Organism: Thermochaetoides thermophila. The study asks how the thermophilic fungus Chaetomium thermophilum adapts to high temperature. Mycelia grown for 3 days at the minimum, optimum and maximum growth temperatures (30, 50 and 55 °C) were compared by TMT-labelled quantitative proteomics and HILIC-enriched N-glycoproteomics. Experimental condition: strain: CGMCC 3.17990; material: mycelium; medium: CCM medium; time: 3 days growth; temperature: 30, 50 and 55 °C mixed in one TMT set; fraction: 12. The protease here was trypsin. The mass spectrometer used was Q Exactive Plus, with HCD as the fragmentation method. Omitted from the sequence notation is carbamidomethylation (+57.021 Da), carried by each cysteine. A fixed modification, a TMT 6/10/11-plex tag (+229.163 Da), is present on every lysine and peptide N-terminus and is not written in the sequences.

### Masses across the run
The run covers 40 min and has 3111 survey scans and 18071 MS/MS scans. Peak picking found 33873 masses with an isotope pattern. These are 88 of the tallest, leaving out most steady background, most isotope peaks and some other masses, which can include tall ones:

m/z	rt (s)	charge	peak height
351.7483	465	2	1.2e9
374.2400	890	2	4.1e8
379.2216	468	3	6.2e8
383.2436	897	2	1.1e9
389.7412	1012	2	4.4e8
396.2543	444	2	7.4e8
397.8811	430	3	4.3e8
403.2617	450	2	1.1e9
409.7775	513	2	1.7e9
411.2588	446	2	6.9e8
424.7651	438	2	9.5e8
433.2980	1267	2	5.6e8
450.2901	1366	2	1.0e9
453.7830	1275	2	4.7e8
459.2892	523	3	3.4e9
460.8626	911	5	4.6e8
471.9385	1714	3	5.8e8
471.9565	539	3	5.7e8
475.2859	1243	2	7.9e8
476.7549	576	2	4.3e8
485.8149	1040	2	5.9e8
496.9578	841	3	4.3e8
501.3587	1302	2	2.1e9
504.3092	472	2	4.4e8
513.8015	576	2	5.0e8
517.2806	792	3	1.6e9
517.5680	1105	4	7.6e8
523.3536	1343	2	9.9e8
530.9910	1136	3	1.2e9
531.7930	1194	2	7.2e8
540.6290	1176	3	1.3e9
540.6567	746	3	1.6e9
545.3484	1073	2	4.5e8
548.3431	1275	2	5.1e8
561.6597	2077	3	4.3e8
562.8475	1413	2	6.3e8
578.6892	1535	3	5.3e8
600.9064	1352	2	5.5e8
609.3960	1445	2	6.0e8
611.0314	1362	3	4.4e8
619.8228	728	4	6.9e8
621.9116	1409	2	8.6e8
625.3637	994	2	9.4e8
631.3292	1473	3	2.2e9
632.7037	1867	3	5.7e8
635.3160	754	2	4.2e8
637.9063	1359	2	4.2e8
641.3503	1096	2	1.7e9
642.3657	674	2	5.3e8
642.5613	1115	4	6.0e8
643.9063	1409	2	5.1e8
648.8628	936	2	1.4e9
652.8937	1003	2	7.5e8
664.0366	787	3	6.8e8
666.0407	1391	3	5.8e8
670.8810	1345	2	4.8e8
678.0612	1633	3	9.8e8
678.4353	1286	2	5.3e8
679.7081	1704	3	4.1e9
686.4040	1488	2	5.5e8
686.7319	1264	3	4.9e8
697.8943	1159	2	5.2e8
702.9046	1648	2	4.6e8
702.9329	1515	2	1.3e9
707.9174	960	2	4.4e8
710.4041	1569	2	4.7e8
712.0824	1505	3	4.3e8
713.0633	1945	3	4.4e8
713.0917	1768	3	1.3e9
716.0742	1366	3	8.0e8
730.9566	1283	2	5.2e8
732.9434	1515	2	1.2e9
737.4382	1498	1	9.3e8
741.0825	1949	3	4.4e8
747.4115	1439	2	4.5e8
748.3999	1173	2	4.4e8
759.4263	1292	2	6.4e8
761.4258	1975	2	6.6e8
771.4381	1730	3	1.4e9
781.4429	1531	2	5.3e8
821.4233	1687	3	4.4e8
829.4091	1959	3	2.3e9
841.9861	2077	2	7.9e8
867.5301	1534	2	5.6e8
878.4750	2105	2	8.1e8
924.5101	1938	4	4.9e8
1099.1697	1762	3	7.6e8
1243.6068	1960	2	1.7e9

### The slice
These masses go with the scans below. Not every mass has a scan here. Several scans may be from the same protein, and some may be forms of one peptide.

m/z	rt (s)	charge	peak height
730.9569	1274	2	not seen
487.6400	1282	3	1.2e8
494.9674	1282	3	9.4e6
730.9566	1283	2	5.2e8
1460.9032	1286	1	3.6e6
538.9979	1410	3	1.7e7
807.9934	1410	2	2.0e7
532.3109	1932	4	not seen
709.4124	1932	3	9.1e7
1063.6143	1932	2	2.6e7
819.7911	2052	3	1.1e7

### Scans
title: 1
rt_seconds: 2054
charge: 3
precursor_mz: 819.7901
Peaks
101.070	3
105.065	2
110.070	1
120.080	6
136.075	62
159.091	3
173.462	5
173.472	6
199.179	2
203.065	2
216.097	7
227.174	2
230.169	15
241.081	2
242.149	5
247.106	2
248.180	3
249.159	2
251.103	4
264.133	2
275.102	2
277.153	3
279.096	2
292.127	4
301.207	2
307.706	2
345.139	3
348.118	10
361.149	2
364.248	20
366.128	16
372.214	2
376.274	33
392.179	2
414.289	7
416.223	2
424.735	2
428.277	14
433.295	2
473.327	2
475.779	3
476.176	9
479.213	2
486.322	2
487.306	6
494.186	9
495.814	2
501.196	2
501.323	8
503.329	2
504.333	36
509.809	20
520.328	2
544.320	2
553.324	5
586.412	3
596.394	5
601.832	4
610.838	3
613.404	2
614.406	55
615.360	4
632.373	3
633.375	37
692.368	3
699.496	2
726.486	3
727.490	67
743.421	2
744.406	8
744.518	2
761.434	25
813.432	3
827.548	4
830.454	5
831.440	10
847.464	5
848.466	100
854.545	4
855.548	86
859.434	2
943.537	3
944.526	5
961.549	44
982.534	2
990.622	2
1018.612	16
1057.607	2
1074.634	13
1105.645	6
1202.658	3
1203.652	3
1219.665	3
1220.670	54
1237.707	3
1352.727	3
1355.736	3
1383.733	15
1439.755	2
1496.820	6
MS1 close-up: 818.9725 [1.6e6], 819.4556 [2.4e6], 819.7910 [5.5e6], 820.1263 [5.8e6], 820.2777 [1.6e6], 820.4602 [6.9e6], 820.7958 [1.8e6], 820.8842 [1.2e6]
Assignment: AISLIQYSN[Deamidated]YLISQEQK
Certainty: 99%
Annotated peaks: Imm-Q = 101.070, Imm-Y = 136.075, internal LI-CO = 199.179, internal SN[Deamidated] = 203.065, internal SQ = 216.097, internal LI = 227.174, cleaved tag = 230.169, internal IQ = 242.149, internal YL-CO = 249.159, internal YS = 251.103, internal QY-CO = 264.133, internal YL = 277.153, internal N[Deamidated]Y = 279.096, internal QY = 292.127, b1 = 301.207, internal SQE = 345.139, internal YSN[Deamidated]-H2O = 348.118, internal YSN[Deamidated] = 366.128, y4-H2O++ = 372.214, y1 = 376.274, internal N[Deamidated]YL = 392.179, b2 = 414.289, y5-NH3++ = 416.223, y5++ = 424.735, a3 = 473.327, internal SN[Deamidated]YL = 479.213, y2-H2O = 486.322, y2-NH3 = 487.306, internal QYSN[Deamidated] = 494.186, b3 = 501.323, y2 = 504.333, a4 = 586.412, b4-H2O = 596.394, y8-NH3++ = 610.838, b4 = 614.406, y3-H2O = 615.360, y3 = 633.375, a5 = 699.496, b5 = 727.490, y4-H2O = 743.421, y4-NH3 = 744.406, y4 = 761.434, a6 = 827.548, y5-H2O = 830.454, y5-NH3 = 831.440, y5 = 848.466, b6 = 855.548, y6-H2O = 943.537, y6-NH3 = 944.526, y6 = 961.549, a7 = 990.622, b7 = 1018.612, y7-NH3 = 1057.607, y7 = 1074.634, b8 = 1105.645, b9-H2O = 1202.658, b9-NH3 = 1203.652, b9 = 1220.670, y8 = 1237.707, y9 = 1352.727, a10 = 1355.736, b10 = 1383.733, y10 = 1439.755, b11 = 1496.820

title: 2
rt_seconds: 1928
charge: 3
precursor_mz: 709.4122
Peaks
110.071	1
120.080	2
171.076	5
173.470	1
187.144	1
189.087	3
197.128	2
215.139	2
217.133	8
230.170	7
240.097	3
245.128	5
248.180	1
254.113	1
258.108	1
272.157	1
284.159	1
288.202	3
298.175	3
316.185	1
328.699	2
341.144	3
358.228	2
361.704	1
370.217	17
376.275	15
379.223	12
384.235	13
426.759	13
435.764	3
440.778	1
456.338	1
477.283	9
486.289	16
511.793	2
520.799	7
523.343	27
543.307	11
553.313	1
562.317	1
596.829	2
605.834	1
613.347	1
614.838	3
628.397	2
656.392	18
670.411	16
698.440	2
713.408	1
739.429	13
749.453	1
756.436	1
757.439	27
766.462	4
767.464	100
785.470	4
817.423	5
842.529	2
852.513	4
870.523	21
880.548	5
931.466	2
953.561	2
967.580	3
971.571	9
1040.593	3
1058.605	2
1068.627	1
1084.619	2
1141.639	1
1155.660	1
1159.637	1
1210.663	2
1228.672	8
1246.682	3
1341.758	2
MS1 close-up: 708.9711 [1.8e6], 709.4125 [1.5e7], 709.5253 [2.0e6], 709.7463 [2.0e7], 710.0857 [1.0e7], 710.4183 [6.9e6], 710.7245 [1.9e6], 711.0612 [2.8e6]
Assignment: QGQITITSTSLPFFK
Certainty: 99%
Annotated peaks: Imm-F = 120.080, internal TS-H2O = 171.076, internal IT-CO = 187.144, internal TS = 189.087, internal IT-H2O = 197.128, internal IT = 215.139, internal PF-CO = 217.133, cleaved tag = 230.170, internal PF = 245.128, internal SLP = 298.175, internal TIT = 316.185, b1 = 358.228, y1 = 376.275, y4++ = 384.235, y5++ = 440.778, y2 = 523.343, b3 = 543.307, a4 = 628.397, b4 = 656.392, y3 = 670.411, b5-H2O = 739.429, y4-H2O = 749.453, b5 = 757.439, y4 = 767.464, a6 = 842.529, b6-H2O = 852.513, b6 = 870.523, y5 = 880.548, b7-H2O = 953.561, y6 = 967.580, b7 = 971.571, b8-H2O = 1040.593, b8 = 1058.605, y7 = 1068.627, b9-H2O = 1141.639, y8 = 1155.660, b10-H2O = 1228.672, b10 = 1246.682, b11-H2O = 1341.758

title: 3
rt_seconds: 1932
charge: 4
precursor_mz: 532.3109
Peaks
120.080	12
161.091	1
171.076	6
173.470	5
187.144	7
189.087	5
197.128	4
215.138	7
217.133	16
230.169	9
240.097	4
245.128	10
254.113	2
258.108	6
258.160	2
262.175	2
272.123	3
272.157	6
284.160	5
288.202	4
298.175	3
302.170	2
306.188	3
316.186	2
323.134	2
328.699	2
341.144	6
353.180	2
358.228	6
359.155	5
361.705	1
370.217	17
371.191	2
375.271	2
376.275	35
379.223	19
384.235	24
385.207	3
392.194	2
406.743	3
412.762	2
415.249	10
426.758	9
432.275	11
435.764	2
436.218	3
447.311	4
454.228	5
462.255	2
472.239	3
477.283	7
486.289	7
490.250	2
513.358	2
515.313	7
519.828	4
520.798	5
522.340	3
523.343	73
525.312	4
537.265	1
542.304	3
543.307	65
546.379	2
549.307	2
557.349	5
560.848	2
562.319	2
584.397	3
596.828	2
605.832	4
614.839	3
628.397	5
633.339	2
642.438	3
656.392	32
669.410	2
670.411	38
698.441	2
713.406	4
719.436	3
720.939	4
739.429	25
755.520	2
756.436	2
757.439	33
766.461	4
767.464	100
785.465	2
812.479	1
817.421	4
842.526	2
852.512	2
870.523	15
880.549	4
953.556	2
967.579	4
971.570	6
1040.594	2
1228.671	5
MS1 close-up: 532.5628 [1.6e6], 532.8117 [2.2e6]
Same neutral mass as scan 2, in a different charge state and at about the same time. Recurring here: scan 2's b7, y1, y2, y3, y4, y4++, y5 and y6.
Assignment: QGQITITSTSLPFFK
Certainty: 99%
Annotated peaks: Imm-F = 120.080, internal TS-CO = 161.091, internal TS-H2O = 171.076, internal IT-CO = 187.144, internal TS = 189.087, internal IT-H2O = 197.128, internal IT = 215.138, internal PF-CO = 217.133, cleaved tag = 230.169, internal PF = 245.128, y2++ = 262.175, internal ITS-H2O = 284.160, internal SLP = 298.175, internal ITS = 302.170, internal TIT = 316.186, b1 = 358.228, y1 = 376.275, y4++ = 384.235, internal PFF = 392.194, b2 = 415.249, a3 = 515.313, y2 = 523.343, b3 = 543.307, a4 = 628.397, b4 = 656.392, y3 = 670.411, b5-H2O = 739.429, b5 = 757.439, y4 = 767.464, a6 = 842.526, b6-H2O = 852.512, b6 = 870.523, y5 = 880.549, b7-H2O = 953.556, y6 = 967.579, b7 = 971.570, b8-H2O = 1040.594, b10-H2O = 1228.671

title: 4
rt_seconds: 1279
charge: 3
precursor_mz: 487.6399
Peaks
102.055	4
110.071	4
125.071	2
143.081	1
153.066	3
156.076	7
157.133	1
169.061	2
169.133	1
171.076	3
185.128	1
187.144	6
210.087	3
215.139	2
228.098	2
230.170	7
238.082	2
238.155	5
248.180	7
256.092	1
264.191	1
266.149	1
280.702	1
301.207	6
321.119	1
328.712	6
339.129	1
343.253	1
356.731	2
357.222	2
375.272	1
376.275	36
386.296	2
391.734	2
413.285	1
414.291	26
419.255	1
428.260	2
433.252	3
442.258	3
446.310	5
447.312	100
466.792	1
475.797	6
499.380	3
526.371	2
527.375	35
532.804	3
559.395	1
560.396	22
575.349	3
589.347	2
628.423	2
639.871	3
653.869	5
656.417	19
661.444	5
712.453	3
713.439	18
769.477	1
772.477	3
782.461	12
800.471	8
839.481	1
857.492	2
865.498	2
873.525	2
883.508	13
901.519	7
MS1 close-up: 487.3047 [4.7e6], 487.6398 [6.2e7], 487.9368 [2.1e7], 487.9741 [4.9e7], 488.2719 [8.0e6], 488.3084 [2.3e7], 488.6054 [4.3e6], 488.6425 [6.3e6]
Assignment: ALIEGSTLAK
Certainty: 99%
Annotated peaks: Imm-E = 102.055, internal LA-CO = 157.133, internal LA = 185.128, internal TL-CO = 187.144, internal TL = 215.139, cleaved tag = 230.170, y3++ = 280.702, b1 = 301.207, y1 = 376.275, a2 = 386.296, b2 = 414.291, y2 = 447.312, a3 = 499.380, b3 = 527.375, y3 = 560.396, a4 = 628.423, b4 = 656.417, y4 = 661.444, b5 = 713.439, a6 = 772.477, b6-H2O = 782.461, b6 = 800.471, a7 = 873.525, b7-H2O = 883.508, b7 = 901.519

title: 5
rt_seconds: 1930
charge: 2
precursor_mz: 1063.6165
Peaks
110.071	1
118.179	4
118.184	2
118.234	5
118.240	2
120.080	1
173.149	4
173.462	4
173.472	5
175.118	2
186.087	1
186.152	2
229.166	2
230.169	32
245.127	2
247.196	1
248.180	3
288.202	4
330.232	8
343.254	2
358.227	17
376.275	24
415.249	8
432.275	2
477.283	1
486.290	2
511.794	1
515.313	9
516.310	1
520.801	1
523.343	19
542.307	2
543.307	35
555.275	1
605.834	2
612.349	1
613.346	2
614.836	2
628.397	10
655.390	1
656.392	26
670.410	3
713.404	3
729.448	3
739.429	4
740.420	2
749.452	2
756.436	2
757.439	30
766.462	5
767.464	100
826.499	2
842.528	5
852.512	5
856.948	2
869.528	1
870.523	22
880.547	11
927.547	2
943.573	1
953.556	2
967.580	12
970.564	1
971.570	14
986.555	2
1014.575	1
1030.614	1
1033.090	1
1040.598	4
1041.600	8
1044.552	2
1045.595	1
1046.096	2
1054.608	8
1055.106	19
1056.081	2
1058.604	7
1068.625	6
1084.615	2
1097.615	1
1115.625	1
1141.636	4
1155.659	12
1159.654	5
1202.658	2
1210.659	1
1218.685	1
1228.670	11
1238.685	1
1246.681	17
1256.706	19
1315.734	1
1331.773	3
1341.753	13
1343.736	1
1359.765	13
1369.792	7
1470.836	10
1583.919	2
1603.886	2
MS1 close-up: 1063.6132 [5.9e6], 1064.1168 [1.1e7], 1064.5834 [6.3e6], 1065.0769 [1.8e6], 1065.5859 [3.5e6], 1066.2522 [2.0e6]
The same neutral mass as scan 2, at another charge and at about the same time. The peaks in common include that scan's y1, y2, y3, y4, y5, y6, y7 and y8.
Assignment: QGQITITSTSLPFFK
Certainty: 99%
Annotated peaks: Imm-F = 120.080, internal GQ = 186.087, cleaved tag = 230.169, internal PF = 245.127, a1 = 330.232, b1 = 358.227, y1 = 376.275, b2 = 415.249, a3 = 515.313, y2 = 523.343, b3 = 543.307, a4 = 628.397, b4 = 656.392, y3 = 670.410, a5 = 729.448, b5-H2O = 739.429, y4-H2O = 749.452, b5 = 757.439, y4 = 767.464, a6 = 842.528, b6-H2O = 852.512, b6 = 870.523, y5 = 880.547, a7 = 943.573, b7-H2O = 953.556, y6 = 967.580, b7 = 971.570, a8 = 1030.614, b8-H2O = 1040.598, precursor-H2O++ = 1054.608, precursor-NH3++ = 1055.106, b8 = 1058.604, y7 = 1068.625, b9-H2O = 1141.636, y8 = 1155.659, b9 = 1159.654, a10 = 1218.685, b10-H2O = 1228.670, y9-H2O = 1238.685, b10 = 1246.681, y9 = 1256.706, a11 = 1331.773, b11-H2O = 1341.753, b11 = 1359.765, y10 = 1369.792, y11 = 1470.836, y12 = 1583.919, b13 = 1603.886

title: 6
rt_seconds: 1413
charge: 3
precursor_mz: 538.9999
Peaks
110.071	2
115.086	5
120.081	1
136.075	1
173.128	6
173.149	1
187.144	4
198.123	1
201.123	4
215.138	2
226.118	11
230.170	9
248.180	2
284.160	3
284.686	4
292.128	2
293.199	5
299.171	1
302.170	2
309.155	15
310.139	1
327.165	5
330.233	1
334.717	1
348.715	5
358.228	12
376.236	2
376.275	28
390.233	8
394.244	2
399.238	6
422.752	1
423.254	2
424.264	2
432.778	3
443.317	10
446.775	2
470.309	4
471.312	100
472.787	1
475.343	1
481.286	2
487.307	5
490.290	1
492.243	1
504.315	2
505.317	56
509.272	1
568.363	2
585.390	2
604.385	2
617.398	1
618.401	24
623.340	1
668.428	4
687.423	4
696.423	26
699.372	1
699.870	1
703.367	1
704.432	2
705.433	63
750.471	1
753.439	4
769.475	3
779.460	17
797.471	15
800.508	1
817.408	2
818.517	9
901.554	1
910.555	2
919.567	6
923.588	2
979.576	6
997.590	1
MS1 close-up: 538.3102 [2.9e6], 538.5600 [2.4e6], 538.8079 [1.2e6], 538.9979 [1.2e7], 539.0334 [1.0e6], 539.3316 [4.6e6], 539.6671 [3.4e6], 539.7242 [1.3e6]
Assignment: GAIPQTLSLEK
Certainty: 99%
Annotated peaks: internal LS-CO = 173.128, internal TL-CO = 187.144, internal PQ-CO = 198.123, internal LS = 201.123, internal TL = 215.138, internal PQ = 226.118, cleaved tag = 230.170, internal TLS-H2O = 284.160, internal TLS = 302.170, internal PQT-H2O = 309.155, internal PQT = 327.165, a2 = 330.233, b2 = 358.228, y1 = 376.275, a3 = 443.317, b3 = 471.312, y2-H2O = 487.307, y2 = 505.317, b4 = 568.363, y3 = 618.401, a5 = 668.428, y4-H2O = 687.423, b5 = 696.423, y4 = 705.433, a6 = 769.475, b6-H2O = 779.460, b6 = 797.471, y5-H2O = 800.508, y5 = 818.517, y6-H2O = 901.554, b7 = 910.555, y6 = 919.567, b8-H2O = 979.576, b8 = 997.590

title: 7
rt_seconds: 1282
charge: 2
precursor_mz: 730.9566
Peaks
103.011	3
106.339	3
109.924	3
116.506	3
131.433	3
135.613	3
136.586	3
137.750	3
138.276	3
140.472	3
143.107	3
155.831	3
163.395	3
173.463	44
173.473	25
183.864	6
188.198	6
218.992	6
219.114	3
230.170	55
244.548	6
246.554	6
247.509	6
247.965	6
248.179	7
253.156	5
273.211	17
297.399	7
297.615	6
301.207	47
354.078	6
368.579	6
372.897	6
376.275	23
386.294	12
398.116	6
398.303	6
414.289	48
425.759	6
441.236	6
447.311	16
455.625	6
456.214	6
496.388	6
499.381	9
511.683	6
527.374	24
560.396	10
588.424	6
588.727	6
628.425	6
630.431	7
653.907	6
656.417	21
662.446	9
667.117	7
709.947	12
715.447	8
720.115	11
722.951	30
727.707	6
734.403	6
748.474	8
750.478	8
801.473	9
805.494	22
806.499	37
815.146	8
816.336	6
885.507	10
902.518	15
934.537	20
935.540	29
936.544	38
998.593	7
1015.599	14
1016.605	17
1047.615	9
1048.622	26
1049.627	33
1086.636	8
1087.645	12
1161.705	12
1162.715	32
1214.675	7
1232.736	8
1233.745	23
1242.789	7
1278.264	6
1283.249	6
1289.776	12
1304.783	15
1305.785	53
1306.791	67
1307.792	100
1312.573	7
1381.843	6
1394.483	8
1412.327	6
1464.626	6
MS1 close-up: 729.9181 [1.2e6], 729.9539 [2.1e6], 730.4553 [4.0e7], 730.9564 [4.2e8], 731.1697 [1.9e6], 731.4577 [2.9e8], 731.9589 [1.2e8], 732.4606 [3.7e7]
The same neutral mass as scan 4, in a different charge state and at about the same time. Shared peaks include that scan's b1, b2, b3, b4, y1, y2 and y3.
Assignment: ALIEGSTLAK
Certainty: 99%
Annotated peaks: cleaved tag = 230.170, a1 = 273.211, b1 = 301.207, y1 = 376.275, a2 = 386.294, b2 = 414.289, y2 = 447.311, a3 = 499.381, b3 = 527.374, y3 = 560.396, a4 = 628.425, b4 = 656.417, y5 = 748.474, y6 = 805.494, y7 = 934.537, y8 = 1047.615

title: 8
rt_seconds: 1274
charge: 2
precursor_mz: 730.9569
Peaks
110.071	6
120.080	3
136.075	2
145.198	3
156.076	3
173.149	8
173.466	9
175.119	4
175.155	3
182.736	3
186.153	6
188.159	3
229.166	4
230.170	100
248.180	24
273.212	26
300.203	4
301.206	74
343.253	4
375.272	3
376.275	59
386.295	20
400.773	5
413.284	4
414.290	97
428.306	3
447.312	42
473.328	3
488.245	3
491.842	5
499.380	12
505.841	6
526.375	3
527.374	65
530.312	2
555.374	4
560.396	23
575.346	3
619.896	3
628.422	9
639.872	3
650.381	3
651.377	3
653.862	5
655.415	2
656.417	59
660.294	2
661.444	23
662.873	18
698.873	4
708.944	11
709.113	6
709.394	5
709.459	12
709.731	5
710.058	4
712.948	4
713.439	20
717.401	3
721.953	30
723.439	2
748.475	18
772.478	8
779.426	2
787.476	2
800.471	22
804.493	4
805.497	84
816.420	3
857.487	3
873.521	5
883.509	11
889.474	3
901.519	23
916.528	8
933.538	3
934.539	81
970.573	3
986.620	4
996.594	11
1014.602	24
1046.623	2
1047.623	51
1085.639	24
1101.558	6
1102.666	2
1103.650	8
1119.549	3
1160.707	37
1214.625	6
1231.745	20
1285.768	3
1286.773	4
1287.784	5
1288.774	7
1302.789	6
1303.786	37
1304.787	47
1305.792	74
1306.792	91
Same precursor as scan 7 and at about the same time. The peaks in common include scan 7's b4, y1, y2, y3, y5, y6, y7 and y8.
Assignment: ALIEGSTLAK
Certainty: 99%
Annotated peaks: cleaved tag = 230.170, a1 = 273.212, b1 = 301.206, y1 = 376.275, a2 = 386.295, b2 = 414.290, y2 = 447.312, a3 = 499.380, b3 = 527.374, y3 = 560.396, a4 = 628.422, b4 = 656.417, y4 = 661.444, b5 = 713.439, precursor-H2O++ = 721.953, y5 = 748.475, a6 = 772.478, b6 = 800.471, y6 = 805.497, a7 = 873.521, b7-H2O = 883.509, b7 = 901.519, y7-H2O = 916.528, y7 = 934.539, b8-H2O = 996.594, b8 = 1014.602, y8 = 1047.623, b9 = 1085.639, y9 = 1160.707

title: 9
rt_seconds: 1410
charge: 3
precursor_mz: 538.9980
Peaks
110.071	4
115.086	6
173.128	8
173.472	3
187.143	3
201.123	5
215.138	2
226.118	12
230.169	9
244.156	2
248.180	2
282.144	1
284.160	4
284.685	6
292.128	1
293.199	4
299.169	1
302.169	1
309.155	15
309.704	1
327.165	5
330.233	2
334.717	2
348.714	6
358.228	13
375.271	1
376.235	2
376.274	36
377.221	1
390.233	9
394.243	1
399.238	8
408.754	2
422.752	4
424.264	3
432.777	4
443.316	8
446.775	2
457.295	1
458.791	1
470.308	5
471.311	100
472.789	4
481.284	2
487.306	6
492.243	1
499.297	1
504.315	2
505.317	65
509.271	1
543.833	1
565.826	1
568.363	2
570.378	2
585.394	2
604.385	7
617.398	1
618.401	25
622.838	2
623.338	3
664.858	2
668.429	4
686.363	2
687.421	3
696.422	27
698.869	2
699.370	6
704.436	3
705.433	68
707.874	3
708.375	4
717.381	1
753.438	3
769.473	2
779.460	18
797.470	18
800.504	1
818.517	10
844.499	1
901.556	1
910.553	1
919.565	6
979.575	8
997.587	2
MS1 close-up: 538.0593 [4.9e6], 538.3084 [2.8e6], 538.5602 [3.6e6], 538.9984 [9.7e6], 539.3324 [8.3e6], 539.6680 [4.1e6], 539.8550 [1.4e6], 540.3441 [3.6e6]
Same precursor as scan 6 and at about the same time. The peaks in common include scan 6's b7, b8, y1, y2, y3, y4, y5 and y6.
Assignment: GAIPQTLSLEK
Certainty: 99%
Annotated peaks: internal LS-CO = 173.128, internal TL-CO = 187.143, internal LS = 201.123, internal TL = 215.138, internal PQ = 226.118, cleaved tag = 230.169, y2-H2O++ = 244.156, internal TLS-H2O = 284.160, internal TLS = 302.169, internal PQT-H2O = 309.155, y3++ = 309.704, internal PQT = 327.165, a2 = 330.233, b2 = 358.228, y1 = 376.274, a3 = 443.316, b3 = 471.311, y2-H2O = 487.306, y2 = 505.317, b4 = 568.363, y3 = 618.401, a5 = 668.429, y4-H2O = 687.421, b5 = 696.422, y4 = 705.433, a6 = 769.473, b6-H2O = 779.460, b6 = 797.470, y5-H2O = 800.504, y5 = 818.517, y6-H2O = 901.556, b7 = 910.553, y6 = 919.565, b8-H2O = 979.575, b8 = 997.587

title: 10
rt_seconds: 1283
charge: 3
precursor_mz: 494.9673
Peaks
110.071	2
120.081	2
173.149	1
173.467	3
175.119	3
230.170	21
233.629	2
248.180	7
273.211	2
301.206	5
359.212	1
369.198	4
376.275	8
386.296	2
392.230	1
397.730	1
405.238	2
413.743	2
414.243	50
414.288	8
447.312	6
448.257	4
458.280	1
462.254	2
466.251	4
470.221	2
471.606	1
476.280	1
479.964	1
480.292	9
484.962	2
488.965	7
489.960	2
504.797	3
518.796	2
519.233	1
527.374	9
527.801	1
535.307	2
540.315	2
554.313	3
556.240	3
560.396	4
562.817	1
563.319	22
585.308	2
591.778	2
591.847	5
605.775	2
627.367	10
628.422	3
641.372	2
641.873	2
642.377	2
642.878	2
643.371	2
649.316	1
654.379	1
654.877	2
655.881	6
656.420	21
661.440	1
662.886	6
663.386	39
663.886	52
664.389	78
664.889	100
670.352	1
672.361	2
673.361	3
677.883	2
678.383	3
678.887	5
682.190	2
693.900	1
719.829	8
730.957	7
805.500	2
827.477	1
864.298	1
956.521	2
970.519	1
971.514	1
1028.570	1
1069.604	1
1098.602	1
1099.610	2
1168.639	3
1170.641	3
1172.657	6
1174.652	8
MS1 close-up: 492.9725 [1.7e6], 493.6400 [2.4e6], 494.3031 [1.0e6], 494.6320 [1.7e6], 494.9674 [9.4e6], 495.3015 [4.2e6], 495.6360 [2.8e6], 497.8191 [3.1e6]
Assignment: unidentified

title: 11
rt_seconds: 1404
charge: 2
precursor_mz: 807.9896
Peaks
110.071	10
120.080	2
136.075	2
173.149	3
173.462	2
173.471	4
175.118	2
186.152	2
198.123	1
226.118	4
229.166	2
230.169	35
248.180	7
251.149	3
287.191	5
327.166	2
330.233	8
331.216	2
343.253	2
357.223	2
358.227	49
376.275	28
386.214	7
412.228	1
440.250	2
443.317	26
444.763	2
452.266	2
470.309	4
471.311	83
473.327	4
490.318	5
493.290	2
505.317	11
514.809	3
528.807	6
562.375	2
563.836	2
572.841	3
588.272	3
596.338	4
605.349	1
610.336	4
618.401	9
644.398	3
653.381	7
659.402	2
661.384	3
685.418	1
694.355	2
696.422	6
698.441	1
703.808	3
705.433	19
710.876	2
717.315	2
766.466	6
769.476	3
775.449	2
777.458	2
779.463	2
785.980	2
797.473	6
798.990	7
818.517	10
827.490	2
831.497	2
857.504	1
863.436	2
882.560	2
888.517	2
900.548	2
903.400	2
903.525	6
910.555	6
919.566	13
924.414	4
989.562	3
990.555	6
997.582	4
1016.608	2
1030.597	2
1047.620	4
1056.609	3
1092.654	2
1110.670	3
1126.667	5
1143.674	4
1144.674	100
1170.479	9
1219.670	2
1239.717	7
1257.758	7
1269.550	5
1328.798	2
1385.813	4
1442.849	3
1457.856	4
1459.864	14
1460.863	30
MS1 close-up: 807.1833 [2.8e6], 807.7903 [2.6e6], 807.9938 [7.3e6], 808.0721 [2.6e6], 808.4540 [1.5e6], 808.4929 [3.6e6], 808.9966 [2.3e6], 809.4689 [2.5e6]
The same neutral mass as scan 9, in a different charge state and at about the same time. Shared peaks include scan 9's b7, b8, y1, y2, y3, y4, y5 and y6.
Assignment: GAIPQTLSLEK
Certainty: 99%
Annotated peaks: internal PQ-CO = 198.123, internal PQ = 226.118, cleaved tag = 230.169, b1 = 287.191, internal PQT = 327.166, a2 = 330.233, b2 = 358.227, y1 = 376.275, internal IPQT = 440.250, a3 = 443.317, b3 = 471.311, y2 = 505.317, y8-H2O++ = 563.836, y8++ = 572.841, y3 = 618.401, b5 = 696.422, y4 = 705.433, a6 = 769.476, b6-H2O = 779.463, b6 = 797.473, precursor-H2O++ = 798.990, y5 = 818.517, a7 = 882.560, b7 = 910.555, y6 = 919.566, b8 = 997.582, y7-NH3 = 1030.597, y7 = 1047.620, b9-H2O = 1092.654, b9 = 1110.670, y8-H2O = 1126.667, y8 = 1144.674, b10 = 1239.717, y9 = 1257.758, y10 = 1328.798

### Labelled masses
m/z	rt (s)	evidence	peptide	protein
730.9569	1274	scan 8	ALIEGSTLAK	Glucoamylase (G0S3E5)
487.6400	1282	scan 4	ALIEGSTLAK	Glucoamylase (G0S3E5)
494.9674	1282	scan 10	unassigned	-
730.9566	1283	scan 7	ALIEGSTLAK	Glucoamylase (G0S3E5)
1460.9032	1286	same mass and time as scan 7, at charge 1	ALIEGSTLAK	Glucoamylase (G0S3E5)
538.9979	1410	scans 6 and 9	GAIPQTLSLEK	Glucoamylase (G0S3E5)
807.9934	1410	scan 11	GAIPQTLSLEK	Glucoamylase (G0S3E5)
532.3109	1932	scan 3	QGQITITSTSLPFFK	Glucoamylase (G0S3E5)
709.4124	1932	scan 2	QGQITITSTSLPFFK	Glucoamylase (G0S3E5)
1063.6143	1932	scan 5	QGQITITSTSLPFFK	Glucoamylase (G0S3E5)
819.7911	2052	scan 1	AISLIQYSN[Deamidated]YLISQEQK	Glucoamylase (G0S3E5)

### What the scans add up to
- Scans 1, 2, 3, 4, 5, 6, 7, 8, 9 and 11: 4 peptides of Glucoamylase (CTHT_0020730, G0S3E5, Chaetomium thermophilum). These scans cover residues 52-62, 190-206, 253-262 and 402-416 of its 663 residues.